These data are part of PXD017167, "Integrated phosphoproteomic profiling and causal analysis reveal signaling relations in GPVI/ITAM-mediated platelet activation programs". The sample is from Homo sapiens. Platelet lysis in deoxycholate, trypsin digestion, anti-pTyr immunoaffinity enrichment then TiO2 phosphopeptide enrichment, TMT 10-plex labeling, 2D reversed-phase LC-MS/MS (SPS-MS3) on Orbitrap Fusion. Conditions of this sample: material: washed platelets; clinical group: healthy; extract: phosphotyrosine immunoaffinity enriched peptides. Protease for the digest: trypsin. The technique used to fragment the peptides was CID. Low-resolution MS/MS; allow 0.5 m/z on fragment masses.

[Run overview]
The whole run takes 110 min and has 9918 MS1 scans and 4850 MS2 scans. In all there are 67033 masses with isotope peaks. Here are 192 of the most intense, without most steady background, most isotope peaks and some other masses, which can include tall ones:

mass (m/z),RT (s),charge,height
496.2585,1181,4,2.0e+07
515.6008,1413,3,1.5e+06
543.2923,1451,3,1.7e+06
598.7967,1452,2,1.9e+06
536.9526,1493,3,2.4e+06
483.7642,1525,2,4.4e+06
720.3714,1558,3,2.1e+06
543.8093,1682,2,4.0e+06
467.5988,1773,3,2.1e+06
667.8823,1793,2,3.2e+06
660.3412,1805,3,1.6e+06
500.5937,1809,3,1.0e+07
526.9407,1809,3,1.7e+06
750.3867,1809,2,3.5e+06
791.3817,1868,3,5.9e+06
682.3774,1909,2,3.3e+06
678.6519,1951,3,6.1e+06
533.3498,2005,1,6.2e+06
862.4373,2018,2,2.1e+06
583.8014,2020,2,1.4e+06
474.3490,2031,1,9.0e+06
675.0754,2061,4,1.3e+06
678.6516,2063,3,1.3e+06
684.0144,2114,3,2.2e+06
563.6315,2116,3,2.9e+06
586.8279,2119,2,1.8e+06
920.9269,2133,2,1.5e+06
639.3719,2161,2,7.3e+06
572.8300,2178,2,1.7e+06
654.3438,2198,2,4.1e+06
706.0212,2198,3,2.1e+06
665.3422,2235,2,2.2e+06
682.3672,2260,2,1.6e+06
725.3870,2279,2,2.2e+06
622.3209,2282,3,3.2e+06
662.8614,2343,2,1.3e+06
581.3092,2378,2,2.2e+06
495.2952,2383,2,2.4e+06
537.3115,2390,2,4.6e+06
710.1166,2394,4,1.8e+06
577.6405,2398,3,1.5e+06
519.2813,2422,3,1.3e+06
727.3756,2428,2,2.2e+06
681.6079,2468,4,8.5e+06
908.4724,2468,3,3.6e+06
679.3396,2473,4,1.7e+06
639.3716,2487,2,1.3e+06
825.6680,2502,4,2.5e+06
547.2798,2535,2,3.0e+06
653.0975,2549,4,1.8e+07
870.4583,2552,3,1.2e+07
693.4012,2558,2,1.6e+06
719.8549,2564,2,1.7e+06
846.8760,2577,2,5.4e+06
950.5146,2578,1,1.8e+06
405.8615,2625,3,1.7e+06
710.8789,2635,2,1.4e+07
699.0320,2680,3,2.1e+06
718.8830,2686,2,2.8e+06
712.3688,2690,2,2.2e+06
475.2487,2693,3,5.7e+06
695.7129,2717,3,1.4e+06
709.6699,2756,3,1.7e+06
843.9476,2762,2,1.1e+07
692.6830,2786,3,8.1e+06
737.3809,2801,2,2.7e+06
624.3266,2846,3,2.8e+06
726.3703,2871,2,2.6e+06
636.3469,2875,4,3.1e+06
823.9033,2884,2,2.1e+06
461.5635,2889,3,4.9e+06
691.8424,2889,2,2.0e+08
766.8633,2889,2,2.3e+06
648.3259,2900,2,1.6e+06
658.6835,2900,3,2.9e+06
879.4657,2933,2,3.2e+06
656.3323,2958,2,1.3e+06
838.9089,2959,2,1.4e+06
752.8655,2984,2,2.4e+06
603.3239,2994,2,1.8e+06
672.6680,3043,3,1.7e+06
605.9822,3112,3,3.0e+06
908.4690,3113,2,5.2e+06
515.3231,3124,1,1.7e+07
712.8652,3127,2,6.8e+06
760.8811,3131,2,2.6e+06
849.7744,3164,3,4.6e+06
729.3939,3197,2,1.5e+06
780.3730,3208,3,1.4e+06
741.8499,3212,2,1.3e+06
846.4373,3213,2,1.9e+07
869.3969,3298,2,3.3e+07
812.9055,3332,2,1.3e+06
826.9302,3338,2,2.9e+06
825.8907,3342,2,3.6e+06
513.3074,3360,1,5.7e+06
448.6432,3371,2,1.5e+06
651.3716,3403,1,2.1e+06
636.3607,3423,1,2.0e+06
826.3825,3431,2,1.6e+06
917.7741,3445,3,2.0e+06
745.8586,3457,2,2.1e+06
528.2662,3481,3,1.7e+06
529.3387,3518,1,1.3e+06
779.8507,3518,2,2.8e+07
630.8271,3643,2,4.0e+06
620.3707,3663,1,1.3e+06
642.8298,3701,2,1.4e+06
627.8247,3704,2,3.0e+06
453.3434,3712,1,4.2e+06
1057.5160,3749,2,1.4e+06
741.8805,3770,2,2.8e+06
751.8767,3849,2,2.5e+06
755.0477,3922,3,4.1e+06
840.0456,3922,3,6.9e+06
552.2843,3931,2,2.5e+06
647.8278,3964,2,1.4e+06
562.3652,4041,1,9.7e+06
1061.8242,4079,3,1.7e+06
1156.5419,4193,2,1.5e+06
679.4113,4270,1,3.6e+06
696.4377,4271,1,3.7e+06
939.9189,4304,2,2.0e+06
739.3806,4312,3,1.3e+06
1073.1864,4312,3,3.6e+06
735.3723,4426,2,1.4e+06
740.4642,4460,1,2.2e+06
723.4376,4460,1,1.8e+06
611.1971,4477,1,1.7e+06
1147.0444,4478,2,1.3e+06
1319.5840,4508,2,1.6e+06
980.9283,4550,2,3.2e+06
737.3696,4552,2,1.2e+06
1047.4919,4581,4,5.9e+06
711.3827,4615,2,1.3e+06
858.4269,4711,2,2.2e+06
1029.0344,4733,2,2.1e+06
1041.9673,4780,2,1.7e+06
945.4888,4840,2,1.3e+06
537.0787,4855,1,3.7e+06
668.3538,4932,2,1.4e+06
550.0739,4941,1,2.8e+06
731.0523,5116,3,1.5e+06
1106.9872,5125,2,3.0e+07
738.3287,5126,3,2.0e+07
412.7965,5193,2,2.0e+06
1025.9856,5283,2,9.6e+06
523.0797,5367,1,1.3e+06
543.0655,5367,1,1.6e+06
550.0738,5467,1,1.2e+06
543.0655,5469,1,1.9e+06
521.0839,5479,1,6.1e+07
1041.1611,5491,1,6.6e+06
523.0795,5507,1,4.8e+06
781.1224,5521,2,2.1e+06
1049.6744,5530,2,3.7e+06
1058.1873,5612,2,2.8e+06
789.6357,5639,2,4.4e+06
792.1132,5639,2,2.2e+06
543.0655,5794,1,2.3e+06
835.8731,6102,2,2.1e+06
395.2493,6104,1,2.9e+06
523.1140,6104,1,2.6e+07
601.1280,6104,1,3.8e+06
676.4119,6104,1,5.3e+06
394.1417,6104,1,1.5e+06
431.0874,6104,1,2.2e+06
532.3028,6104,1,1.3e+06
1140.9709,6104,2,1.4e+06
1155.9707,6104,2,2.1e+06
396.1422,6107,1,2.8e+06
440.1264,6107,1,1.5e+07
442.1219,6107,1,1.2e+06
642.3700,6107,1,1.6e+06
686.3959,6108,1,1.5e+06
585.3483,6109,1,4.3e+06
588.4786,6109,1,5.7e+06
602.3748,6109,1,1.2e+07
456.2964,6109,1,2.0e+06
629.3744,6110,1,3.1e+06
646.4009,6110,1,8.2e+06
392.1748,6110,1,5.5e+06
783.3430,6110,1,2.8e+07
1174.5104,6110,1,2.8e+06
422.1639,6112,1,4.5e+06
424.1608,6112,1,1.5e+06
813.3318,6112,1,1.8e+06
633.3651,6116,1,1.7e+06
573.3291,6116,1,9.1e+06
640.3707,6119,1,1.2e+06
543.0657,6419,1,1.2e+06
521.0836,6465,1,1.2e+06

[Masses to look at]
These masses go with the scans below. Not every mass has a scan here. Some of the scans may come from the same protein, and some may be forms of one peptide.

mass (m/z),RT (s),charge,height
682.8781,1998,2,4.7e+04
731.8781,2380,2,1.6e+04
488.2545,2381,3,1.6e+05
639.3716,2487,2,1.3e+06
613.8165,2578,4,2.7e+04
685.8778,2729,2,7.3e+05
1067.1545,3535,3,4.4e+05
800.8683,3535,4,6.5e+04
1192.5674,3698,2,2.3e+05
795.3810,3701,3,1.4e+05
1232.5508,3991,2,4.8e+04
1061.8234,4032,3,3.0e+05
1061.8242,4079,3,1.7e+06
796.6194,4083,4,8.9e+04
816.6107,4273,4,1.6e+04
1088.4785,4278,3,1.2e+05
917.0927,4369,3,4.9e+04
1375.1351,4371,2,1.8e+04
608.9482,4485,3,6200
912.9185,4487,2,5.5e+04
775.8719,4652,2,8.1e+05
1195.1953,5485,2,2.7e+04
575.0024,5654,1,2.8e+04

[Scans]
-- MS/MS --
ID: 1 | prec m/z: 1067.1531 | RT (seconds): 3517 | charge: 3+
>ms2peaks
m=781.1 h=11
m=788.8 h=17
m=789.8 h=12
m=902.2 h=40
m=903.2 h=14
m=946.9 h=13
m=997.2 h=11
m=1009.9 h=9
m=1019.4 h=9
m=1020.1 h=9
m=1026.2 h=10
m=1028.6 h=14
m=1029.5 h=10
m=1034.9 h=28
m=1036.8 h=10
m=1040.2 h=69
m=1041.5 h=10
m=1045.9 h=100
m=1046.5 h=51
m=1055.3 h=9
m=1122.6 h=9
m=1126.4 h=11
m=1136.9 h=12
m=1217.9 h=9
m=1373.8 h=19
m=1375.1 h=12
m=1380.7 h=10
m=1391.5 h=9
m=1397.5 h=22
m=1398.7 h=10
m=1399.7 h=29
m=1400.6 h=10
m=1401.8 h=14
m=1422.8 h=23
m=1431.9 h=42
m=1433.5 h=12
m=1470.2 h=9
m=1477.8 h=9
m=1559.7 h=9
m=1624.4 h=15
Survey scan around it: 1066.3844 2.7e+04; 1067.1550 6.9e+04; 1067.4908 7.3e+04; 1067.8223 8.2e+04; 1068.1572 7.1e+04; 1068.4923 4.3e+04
Peak annotations: {"y11": 1397.5, "y20 2+": 1126.4, "b13 2+": 788.8, "b15 2+": 902.2, "b24 2+": 1431.9, "b24-H2O 2+": 1422.8, "y11 iso1": 1398.7}
What it could be:
1) (+229.16)-AELSYRGPVSGTEPEPVY(+79.97)SM(+15.99)EAADYR 0.40
2) (+229.16)-AELSYRGPVSGTEPEPVYS(+79.97)M(+15.99)EAADYR 0.15
3) (+229.16)-AELSYRGPVSGTEPEPVYSM(+15.99)EAADY(+79.97)R 0.05
From: Src substrate cortactin (CTTN, Q14247), if the peptide is right

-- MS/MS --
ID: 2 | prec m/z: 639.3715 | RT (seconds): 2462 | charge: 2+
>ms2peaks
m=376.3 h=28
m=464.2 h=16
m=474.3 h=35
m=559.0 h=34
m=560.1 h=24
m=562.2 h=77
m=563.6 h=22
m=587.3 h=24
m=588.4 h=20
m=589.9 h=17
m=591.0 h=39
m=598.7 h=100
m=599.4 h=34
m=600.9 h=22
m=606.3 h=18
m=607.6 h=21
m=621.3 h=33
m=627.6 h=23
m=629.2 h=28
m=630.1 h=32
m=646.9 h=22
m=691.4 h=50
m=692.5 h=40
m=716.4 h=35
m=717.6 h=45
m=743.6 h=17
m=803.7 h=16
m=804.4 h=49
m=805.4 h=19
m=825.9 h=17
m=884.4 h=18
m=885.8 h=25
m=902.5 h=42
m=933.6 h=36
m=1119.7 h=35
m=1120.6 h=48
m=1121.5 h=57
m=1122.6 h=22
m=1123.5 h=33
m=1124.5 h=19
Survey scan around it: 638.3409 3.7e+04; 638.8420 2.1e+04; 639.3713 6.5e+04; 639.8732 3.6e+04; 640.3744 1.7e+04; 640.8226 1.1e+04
Peak annotations: {"y1": 376.3, "y4": 691.4, "y5": 804.4, "y6": 933.6, "b2": 474.3, "b3": 587.3, "b4": 716.4, "b6": 902.5, "b6-H2O": 884.4, "parent-H2O 2+": 630.1, "y5 iso1": 805.4}
What it could be:
1) (+229.16)-DEIESVK(+229.16) 0.99
From: Integrin beta-3 (ITGB3, P05106)

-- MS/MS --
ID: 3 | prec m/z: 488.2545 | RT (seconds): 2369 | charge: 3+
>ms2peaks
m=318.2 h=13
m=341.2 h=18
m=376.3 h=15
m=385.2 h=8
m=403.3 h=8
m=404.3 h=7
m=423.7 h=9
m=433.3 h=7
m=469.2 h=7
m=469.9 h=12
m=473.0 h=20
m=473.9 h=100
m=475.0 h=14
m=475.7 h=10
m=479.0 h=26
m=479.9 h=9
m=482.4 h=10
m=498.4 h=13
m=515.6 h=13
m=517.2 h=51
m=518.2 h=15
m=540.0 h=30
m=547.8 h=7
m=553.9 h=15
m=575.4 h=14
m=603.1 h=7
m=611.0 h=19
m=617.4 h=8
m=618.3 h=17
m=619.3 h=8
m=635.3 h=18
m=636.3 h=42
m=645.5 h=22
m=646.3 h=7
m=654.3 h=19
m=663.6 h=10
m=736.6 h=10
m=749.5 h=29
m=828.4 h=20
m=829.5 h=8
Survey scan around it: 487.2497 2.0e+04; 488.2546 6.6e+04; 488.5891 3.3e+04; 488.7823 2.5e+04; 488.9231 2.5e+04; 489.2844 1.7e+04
Peak annotations: {"y4": 385.2, "y5": 498.4, "y6": 635.3, "y6 2+": 318.2, "y9 2+": 473.9, "b3": 517.2, "b4": 618.3, "b6": 828.4, "b8 2+": 540.0, "b9 2+": 575.4, "b10 2+": 611.0, "b11 2+": 654.3, "y6-H2O": 617.4, "b11-H2O 2+": 645.5, "parent-H2O 3+": 482.4, "b3 iso1": 518.2, "b4 iso1": 619.3, "b6 iso1": 829.5}
What it could be:
1) (+229.16)-GDDTPLHLAASH 0.99
From: Scaffold protein ILK (ILK, Q13418)

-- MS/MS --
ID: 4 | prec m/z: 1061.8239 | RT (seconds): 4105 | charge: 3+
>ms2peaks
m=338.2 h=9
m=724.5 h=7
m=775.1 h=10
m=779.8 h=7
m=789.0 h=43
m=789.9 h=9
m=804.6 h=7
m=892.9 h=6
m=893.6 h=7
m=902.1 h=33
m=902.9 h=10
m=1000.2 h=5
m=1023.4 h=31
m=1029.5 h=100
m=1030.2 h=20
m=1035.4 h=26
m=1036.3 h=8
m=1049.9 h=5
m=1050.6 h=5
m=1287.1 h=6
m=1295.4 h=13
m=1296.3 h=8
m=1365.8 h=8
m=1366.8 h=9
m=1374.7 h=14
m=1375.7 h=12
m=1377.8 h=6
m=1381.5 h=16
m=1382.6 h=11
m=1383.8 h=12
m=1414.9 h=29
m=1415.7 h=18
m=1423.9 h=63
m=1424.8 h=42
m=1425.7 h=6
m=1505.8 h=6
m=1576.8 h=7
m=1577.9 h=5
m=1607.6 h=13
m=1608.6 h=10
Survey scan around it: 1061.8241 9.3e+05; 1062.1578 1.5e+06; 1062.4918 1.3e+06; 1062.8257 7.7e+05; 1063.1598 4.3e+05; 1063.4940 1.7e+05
Peak annotations: {"y2": 338.2, "y11": 1381.5, "y13": 1607.6, "y13 2+": 804.6, "y24 2+": 1377.8, "b13": 1576.8, "b13 2+": 789.0, "b15 2+": 902.1, "b17 2+": 1000.2, "b21 2+": 1295.4, "b24 2+": 1423.9, "b13-H2O 2+": 779.8, "b15-H2O 2+": 892.9, "y11 iso1": 1382.6, "b13 iso1": 1577.9, "y13 iso1": 1608.6}
What it could be:
1) (+229.16)-AELSYRGPVSGTEPEPVY(+79.97)SMEAADYR 0.65
2) (+229.16)-AELSYRGPVSGTEPEPVYS(+79.97)MEAADYR 0.20
From: Src substrate cortactin (CTTN, Q14247)

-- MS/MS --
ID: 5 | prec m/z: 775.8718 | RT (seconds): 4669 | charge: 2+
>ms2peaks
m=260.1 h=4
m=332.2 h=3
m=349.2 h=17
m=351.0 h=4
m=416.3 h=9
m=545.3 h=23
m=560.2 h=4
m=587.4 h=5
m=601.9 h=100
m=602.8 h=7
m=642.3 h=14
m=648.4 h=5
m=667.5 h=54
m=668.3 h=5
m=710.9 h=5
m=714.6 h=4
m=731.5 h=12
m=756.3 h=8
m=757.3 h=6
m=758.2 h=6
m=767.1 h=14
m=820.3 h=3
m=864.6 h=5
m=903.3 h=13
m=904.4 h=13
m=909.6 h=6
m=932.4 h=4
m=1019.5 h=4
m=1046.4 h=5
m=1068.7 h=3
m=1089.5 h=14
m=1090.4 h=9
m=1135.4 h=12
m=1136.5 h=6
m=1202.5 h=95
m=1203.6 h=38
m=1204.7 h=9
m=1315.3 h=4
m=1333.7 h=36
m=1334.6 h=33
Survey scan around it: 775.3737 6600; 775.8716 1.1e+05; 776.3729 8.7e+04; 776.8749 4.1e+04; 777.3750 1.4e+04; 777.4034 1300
Peak annotations: {"y3": 349.2, "y6": 648.4, "y9": 909.6, "y11": 1135.4, "b2": 416.3, "b4": 642.3, "b6": 756.3, "b7": 903.3, "b9": 1089.5, "b10": 1202.5, "b11": 1333.7, "y3-NH3": 332.2, "parent-H2O 2+": 767.1, "b9 iso1": 1090.4, "y11 iso1": 1136.5, "b10 iso1": 1203.6, "b11 iso1": 1334.6}
What it could be:
1) (+229.16)-DAPEGGFDAIMQA 0.99
From: Integrin beta-3 (ITGB3, P05106)

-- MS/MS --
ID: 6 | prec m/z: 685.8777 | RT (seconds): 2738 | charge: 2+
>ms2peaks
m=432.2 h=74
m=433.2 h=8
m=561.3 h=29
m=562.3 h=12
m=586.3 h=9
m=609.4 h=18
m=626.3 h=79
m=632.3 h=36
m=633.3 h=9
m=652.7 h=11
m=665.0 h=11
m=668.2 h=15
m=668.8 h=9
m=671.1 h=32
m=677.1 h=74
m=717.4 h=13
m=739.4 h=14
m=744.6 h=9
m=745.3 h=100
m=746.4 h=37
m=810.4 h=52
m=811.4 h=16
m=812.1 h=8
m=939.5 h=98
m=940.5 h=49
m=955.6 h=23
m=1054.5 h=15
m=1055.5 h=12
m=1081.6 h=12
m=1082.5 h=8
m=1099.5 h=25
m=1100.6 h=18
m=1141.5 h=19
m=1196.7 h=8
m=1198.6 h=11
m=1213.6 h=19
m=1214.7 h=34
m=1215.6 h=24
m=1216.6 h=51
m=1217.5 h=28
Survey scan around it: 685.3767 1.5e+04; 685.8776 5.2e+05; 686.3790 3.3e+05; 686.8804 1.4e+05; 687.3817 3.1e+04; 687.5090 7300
Peak annotations: {"y6": 626.3, "y7": 739.4, "y8": 810.4, "y9": 939.5, "y10": 1054.5, "b2": 432.2, "b3": 561.3, "b4": 632.3, "b5": 745.3, "b7": 955.6, "b9": 1099.5, "b10": 1196.7, "y6-NH3": 609.4, "b9-H2O": 1081.6, "a5": 717.4, "parent-H2O 2+": 677.1, "b2 iso1": 433.2, "b3 iso1": 562.3, "b4 iso1": 633.3, "b5 iso1": 746.4, "y8 iso1": 811.4, "y9 iso1": 940.5, "y10 iso1": 1055.5, "b9 iso1": 1100.6}
What it could be:
1) (+229.16)-SDEALPLGSPR 0.99
From: Integrin beta-3 (ITGB3, P05106)

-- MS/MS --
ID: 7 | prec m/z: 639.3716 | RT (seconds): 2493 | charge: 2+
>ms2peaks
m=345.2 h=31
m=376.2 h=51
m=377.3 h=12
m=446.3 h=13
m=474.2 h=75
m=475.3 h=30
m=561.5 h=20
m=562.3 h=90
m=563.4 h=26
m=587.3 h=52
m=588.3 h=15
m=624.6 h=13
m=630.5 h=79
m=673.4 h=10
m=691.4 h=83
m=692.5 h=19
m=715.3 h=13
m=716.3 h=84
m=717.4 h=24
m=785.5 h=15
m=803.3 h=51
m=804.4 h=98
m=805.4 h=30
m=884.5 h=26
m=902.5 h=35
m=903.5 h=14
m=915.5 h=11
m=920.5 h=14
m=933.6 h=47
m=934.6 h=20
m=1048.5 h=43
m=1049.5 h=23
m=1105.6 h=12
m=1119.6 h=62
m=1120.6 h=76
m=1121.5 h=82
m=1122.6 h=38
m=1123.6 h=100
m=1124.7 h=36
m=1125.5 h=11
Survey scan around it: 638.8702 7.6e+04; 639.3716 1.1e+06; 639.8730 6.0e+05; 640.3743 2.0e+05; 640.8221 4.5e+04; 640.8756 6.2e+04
The same precursor as scan 2. Recurring here: scan 2's b2, b3, b4, b6, y1, y4, y5 and y6.
Peak annotations: {"y1": 376.2, "y2": 475.3, "y3": 562.3, "y4": 691.4, "y5": 804.4, "y6": 933.6, "b1": 345.2, "b2": 474.2, "b3": 587.3, "b4": 716.3, "b5": 803.3, "b6": 902.5, "y4-H2O": 673.4, "y6-H2O": 915.5, "b6-H2O": 884.5, "a2": 446.3, "parent-H2O 2+": 630.5, "y1 iso1": 377.3, "y3 iso1": 563.4, "b3 iso1": 588.3, "y4 iso1": 692.5, "b4 iso1": 717.4, "y5 iso1": 805.4, "b6 iso1": 903.5, "y6 iso1": 934.6}
What it could be:
1) (+229.16)-DEIESVK(+229.16) 0.99
From: Integrin beta-3 (ITGB3, P05106)

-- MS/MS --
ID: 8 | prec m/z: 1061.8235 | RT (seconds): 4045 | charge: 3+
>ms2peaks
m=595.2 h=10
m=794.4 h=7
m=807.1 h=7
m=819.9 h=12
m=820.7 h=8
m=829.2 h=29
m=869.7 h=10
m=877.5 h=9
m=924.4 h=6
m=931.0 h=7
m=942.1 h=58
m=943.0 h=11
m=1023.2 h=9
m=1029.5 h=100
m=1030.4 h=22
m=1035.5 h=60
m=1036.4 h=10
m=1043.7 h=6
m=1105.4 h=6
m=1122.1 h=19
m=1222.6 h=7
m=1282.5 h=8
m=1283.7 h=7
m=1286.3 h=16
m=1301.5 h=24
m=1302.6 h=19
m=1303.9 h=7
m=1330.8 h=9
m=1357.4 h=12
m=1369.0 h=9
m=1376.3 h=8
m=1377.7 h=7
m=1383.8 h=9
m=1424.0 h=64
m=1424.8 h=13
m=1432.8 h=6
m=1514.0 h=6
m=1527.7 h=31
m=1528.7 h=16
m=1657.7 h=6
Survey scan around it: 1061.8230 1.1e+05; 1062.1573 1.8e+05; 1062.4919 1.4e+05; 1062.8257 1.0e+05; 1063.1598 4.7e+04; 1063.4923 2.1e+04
Peak annotations: {"y5": 595.2, "y9": 1105.4, "y11": 1301.5, "y24 2+": 1377.7, "b6": 1029.5, "b9": 1282.5, "b14 2+": 877.5, "b15 2+": 942.1, "b22 2+": 1330.8, "b24 2+": 1424.0, "y8-H2O": 924.4, "b21-H2O 2+": 1286.3, "b13-H2O 2+ or y14-H2O 2+": 819.9, "b13 2+ or y14 2+": 829.2, "b23-H2O 2+ or b23-NH3 2+": 1357.4, "b12 or y13": 1527.7, "b6 iso1": 1030.4, "b9 iso1": 1283.7, "y11 iso1": 1302.6}
What it could be:
1) (+229.16)-AELSY(+79.97)RGPVSGTEPEPVYSMEAADYR 0.80
From: Src substrate cortactin (CTTN, Q14247), if the peptide is right

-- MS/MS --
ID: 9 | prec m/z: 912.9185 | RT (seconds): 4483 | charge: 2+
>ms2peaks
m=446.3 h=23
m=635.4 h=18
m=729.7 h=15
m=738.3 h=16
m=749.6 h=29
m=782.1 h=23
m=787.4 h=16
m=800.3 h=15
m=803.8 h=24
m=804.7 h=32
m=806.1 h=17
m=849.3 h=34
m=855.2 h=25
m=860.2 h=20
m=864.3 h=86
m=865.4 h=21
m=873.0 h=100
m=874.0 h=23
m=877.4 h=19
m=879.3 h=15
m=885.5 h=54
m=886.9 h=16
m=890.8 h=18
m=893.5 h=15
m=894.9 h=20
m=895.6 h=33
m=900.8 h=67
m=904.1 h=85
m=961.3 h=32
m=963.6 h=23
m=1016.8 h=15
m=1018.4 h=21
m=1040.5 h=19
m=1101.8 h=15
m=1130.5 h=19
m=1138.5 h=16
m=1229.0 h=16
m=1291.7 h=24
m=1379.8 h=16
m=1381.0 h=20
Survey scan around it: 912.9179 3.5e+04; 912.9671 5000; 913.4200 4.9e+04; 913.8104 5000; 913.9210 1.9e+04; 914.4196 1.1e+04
Peak annotations: {"y7": 961.3, "y11": 1379.8, "b2": 446.3, "b6": 864.3, "b7": 963.6, "parent-H2O 2+": 904.1, "b6 iso1": 865.4}
What it could be:
1) (+229.16)-TDSTTEVIY(+79.97)EAMR 0.90
From: DCC-interacting protein 13-beta (APPL2, Q8NEU8)

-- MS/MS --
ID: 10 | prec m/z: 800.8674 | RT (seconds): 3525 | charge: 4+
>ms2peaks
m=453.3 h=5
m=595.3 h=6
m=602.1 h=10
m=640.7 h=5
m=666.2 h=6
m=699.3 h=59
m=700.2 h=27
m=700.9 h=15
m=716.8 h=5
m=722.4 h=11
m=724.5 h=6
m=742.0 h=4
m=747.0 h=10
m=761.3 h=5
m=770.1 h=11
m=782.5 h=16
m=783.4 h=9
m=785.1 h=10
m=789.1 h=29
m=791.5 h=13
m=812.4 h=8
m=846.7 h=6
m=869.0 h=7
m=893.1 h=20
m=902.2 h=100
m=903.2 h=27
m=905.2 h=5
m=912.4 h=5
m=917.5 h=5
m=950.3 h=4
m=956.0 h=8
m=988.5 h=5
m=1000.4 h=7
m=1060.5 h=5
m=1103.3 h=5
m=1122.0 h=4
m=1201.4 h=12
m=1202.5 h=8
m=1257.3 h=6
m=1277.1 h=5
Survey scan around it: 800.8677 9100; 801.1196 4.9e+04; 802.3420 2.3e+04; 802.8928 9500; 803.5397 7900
Peak annotations: {"y3": 453.3, "y5": 595.3, "y9": 1201.4, "y11 2+": 699.3, "y13 2+": 812.4, "y16 2+": 956.0, "b9 2+": 602.1, "b13 2+": 789.1, "b15 2+": 902.2, "b7-H2O": 988.5, "b15-H2O 2+": 893.1, "y9 iso1": 1202.5}
What it could be:
1) (+229.16)-AELSYRGPVSGTEPEPVY(+79.97)SM(+15.99)EAADYR via the M+1 peak 0.75
2) (+229.16)-AELSYRGPVSGTEPEPVYSM(+15.99)EAADY(+79.97)R via the M+1 peak 0.10
From: Src substrate cortactin (CTTN, Q14247)

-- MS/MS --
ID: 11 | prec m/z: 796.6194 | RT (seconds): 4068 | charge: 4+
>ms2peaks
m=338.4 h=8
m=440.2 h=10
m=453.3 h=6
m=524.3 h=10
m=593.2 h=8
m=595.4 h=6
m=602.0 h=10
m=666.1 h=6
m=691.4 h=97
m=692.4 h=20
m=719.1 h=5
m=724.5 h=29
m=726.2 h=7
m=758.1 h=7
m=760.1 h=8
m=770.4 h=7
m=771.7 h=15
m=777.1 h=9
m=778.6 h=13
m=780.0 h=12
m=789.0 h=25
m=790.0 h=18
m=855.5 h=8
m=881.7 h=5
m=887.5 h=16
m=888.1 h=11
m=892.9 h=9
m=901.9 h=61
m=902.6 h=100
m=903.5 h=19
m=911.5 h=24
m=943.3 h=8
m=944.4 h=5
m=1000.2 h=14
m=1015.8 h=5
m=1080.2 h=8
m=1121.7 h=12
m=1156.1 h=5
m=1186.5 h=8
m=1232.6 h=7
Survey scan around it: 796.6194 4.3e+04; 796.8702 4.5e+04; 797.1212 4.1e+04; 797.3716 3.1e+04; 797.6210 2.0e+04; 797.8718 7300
Peak annotations: {"y2": 338.4, "y3": 453.3, "y4": 524.3, "y5": 595.4, "y6": 724.5, "y7": 855.5, "y11 2+": 691.4, "b9 2+": 602.0, "b13 2+": 789.0, "b15 2+": 901.9, "b17 2+": 1000.2, "b18 2+": 1121.7, "b13-H2O 2+": 780.0, "b19-H2O 2+": 1156.1}
What it could be:
1) (+229.16)-AELSYRGPVSGTEPEPVY(+79.97)SMEAADYR 0.70
2) (+229.16)-AELSYRGPVSGTEPEPVYS(+79.97)MEAADYR 0.20
From: Src substrate cortactin (CTTN, Q14247)

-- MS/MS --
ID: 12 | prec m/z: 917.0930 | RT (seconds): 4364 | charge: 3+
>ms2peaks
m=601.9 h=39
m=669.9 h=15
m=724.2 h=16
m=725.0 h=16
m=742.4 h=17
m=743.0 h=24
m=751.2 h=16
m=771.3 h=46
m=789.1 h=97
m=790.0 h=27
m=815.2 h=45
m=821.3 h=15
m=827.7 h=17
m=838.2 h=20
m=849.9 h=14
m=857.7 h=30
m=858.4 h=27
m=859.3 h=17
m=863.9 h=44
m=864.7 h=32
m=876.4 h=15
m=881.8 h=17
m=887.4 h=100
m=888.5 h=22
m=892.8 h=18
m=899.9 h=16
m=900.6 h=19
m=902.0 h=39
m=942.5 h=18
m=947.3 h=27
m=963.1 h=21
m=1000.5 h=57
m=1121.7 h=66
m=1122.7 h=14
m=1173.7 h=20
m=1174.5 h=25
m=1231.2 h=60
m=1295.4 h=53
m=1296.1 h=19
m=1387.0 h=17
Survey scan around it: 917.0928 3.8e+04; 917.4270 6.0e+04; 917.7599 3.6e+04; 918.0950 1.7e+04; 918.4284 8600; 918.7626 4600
Peak annotations: {"y6": 751.2, "y8": 947.3, "y10": 1173.7, "b9 2+": 601.9, "b12 2+": 724.2, "b13 2+": 789.1, "b15 2+": 902.0, "b17 2+": 1000.5, "b18 2+": 1121.7, "b21 2+": 1295.4}
What it could be:
1) (+229.16)-AELSYRGPVSGTEPEPVY(+79.97)SMEAA 0.90
From: Src substrate cortactin (CTTN, Q14247)

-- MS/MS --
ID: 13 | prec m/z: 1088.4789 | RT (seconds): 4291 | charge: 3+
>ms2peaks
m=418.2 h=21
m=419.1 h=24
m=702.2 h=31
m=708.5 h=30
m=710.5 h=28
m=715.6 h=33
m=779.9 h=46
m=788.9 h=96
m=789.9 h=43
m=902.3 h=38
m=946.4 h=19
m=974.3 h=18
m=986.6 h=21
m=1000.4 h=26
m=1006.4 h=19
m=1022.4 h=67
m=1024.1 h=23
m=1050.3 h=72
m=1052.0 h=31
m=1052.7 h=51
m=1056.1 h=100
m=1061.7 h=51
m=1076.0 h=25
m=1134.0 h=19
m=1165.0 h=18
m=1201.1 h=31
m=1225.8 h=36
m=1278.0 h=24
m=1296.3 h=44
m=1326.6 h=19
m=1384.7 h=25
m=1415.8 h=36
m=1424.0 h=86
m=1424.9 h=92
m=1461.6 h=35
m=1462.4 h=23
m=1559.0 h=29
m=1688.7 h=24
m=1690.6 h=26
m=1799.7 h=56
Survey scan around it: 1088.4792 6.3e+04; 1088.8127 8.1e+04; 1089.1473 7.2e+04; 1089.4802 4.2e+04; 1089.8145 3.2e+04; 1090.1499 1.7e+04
Against scan 12, the neutral mass is about 514.16 Da heavier. The peaks in common include scan 12's b13 2+, b15 2+ and b17 2+. Moved by the same mass: scan 12's y8 to 1461.6 (y11 here).
Peak annotations: {"y2": 418.2, "y8": 1022.4, "y11": 1461.6, "b7": 1006.4, "b13 2+": 788.9, "b15 2+": 902.3, "b17 2+": 1000.4, "b19 2+": 1165.0, "b24 2+": 1424.0, "b13-H2O 2+": 779.9}
What it could be:
1) (+229.16)-AELSYRGPVSGTEPEPVY(+79.97)SMEAADY(+79.97)R 0.85
From: Src substrate cortactin (CTTN, Q14247)

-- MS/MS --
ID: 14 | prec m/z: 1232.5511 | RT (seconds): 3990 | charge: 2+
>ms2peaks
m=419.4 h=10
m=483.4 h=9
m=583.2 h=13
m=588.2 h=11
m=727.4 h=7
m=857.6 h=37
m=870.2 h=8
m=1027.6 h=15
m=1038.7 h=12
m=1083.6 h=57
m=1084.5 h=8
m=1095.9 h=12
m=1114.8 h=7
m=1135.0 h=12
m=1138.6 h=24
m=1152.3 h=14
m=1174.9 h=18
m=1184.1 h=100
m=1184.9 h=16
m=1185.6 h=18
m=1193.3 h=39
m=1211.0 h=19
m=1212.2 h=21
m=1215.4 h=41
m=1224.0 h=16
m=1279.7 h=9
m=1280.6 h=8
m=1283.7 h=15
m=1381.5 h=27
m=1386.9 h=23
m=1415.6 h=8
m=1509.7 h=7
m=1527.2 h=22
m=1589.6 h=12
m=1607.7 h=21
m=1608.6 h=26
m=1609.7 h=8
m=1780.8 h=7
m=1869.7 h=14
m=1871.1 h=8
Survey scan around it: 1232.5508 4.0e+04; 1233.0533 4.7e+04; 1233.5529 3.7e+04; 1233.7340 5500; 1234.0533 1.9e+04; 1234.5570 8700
Peak annotations: {"y9": 1185.6, "y11": 1381.5, "y13": 1607.7, "b3": 483.4, "b7": 857.6, "b9": 1083.6, "b11": 1279.7, "b15": 1869.7, "y11-H3PO4": 1283.7, "y13-H3PO4": 1509.7, "y13-H2O": 1589.6, "y15-H3PO4 2+": 870.2, "b9 iso1": 1084.5, "b11 iso1": 1280.6}
What it could be:
1) (+229.16)-GPVSGTEPEPVYS(+79.97)MEAADYR 0.65
2) (+229.16)-GPVSGTEPEPVY(+79.97)SMEAADYR 0.25
From: Src substrate cortactin (CTTN, Q14247)

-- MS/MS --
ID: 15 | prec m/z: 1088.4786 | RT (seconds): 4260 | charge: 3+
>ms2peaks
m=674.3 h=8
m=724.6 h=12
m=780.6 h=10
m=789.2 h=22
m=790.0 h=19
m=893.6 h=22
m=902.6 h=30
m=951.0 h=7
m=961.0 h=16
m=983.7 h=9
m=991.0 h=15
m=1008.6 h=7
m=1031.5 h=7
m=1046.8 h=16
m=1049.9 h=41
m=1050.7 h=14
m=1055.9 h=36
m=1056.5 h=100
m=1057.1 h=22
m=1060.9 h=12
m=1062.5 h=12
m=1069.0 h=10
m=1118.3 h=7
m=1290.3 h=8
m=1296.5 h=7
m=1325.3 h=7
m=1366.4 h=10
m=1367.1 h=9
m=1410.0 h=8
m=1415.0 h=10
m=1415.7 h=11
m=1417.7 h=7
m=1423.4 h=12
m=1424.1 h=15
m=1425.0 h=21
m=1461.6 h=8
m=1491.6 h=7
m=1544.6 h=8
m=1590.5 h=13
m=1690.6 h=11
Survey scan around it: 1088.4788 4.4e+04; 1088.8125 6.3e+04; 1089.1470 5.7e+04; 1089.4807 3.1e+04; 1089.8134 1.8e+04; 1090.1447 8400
The same precursor as scan 13. Shared peaks include scan 13's b13 2+, b24 2+ and y11.
Peak annotations: {"y11": 1461.6, "y12": 1590.5, "y17 2+": 1031.5, "y24 2+": 1417.7, "b12 2+": 724.6, "b13 2+": 789.2, "b23 2+": 1366.4, "b24 2+": 1424.1, "b17-H2O 2+": 991.0, "b24-H2O 2+ or b24-NH3 2+": 1415.0}
What it could be:
1) (+229.16)-AELSYRGPVSGTEPEPVY(+79.97)SMEAADY(+79.97)R 0.75
2) (+229.16)-AELSYRGPVSGTEPEPVYS(+79.97)MEAADY(+79.97)R 0.15
From: Src substrate cortactin (CTTN, Q14247)

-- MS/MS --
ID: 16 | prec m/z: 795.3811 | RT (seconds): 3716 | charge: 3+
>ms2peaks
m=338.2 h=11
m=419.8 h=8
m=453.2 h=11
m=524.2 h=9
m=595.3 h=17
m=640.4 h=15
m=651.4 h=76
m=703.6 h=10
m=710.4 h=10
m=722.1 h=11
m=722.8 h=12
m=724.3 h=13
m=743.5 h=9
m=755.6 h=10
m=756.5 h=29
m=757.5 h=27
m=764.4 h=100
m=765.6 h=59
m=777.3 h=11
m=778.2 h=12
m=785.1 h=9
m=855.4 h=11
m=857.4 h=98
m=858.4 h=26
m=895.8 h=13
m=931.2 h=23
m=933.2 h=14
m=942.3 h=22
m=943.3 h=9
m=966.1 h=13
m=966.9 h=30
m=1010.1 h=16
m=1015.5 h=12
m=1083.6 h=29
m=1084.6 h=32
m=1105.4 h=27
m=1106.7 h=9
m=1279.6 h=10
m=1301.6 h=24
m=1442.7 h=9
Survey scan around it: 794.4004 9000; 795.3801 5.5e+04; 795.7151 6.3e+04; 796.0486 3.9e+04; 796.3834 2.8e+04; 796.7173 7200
Peak annotations: {"y2": 338.2, "y3": 453.2, "y4": 524.2, "y5": 595.3, "y6": 724.3, "y7": 855.4, "y8": 942.3, "y9": 1105.4, "y11": 1301.6, "y11 2+": 651.4, "y13 2+": 764.4, "b7": 857.4, "b9": 1083.6, "b11": 1279.6, "b11 2+": 640.4, "b12": 1442.7, "b12 2+": 722.1, "b15 2+": 895.8, "b16 2+": 931.2, "b17 2+": 966.9, "b6-H2O": 710.4, "b13-H2O 2+": 756.5, "b7 iso1": 858.4, "y8 iso1": 943.3}
What it could be:
1) (+229.16)-GPVSGTEPEPVYSMEAADYR 0.99
From: Src substrate cortactin (CTTN, Q14247)

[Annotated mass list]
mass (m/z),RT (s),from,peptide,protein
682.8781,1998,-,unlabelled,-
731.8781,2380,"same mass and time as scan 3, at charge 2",(+229.16)-GDDTPLHLAASH,ILK
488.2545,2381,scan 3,(+229.16)-GDDTPLHLAASH,ILK
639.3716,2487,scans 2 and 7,(+229.16)-DEIESVK(+229.16),ITGB3
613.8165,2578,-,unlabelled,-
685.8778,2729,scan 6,(+229.16)-SDEALPLGSPR,ITGB3
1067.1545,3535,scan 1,(+229.16)-AELSYRGPVSGTEPEPVY(+79.97)SM(+15.99)EAADYR (only a guess),"CTTN, if the peptide is right"
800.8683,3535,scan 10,(+229.16)-AELSYRGPVSGTEPEPVY(+79.97)SM(+15.99)EAADYR via the M+1 peak (site uncertain),CTTN
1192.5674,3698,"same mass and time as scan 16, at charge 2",(+229.16)-GPVSGTEPEPVYSMEAADYR,CTTN
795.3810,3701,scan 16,(+229.16)-GPVSGTEPEPVYSMEAADYR,CTTN
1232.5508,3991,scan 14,(+229.16)-GPVSGTEPEPVYS(+79.97)MEAADYR (site uncertain),CTTN
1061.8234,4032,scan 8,(+229.16)-AELSY(+79.97)RGPVSGTEPEPVYSMEAADYR (uncertain),"CTTN, if the peptide is right"
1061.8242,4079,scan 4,(+229.16)-AELSYRGPVSGTEPEPVY(+79.97)SMEAADYR (site uncertain),CTTN
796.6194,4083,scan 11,(+229.16)-AELSYRGPVSGTEPEPVY(+79.97)SMEAADYR (site uncertain),CTTN
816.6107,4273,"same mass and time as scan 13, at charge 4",(+229.16)-AELSYRGPVSGTEPEPVY(+79.97)SMEAADY(+79.97)R,CTTN
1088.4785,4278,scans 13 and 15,(+229.16)-AELSYRGPVSGTEPEPVY(+79.97)SMEAADY(+79.97)R,CTTN
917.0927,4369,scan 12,(+229.16)-AELSYRGPVSGTEPEPVY(+79.97)SMEAA,CTTN
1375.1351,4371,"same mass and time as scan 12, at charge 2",(+229.16)-AELSYRGPVSGTEPEPVY(+79.97)SMEAA,CTTN
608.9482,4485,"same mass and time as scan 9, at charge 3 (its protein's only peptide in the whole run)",(+229.16)-TDSTTEVIY(+79.97)EAMR,APPL2 (rests on one peptide)
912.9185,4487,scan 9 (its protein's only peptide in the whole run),(+229.16)-TDSTTEVIY(+79.97)EAMR,APPL2 (rests on one peptide)
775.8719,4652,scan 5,(+229.16)-DAPEGGFDAIMQA,ITGB3
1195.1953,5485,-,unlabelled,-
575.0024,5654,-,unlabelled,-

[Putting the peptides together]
- Scans 2, 5, 6 and 7: 3 peptides of Integrin beta-3 (ITGB3, P05106). These scans cover residues 53-63, 243-255 and 663-669 of its 788 residues.
- Scans 4, 10, 11, 12, 13, 14, 15 and 16: 3 peptides of Src substrate cortactin (CTTN, Q14247). These scans cover residues 429-454 of its 550 residues. Scans 1 and 8 may belong here too.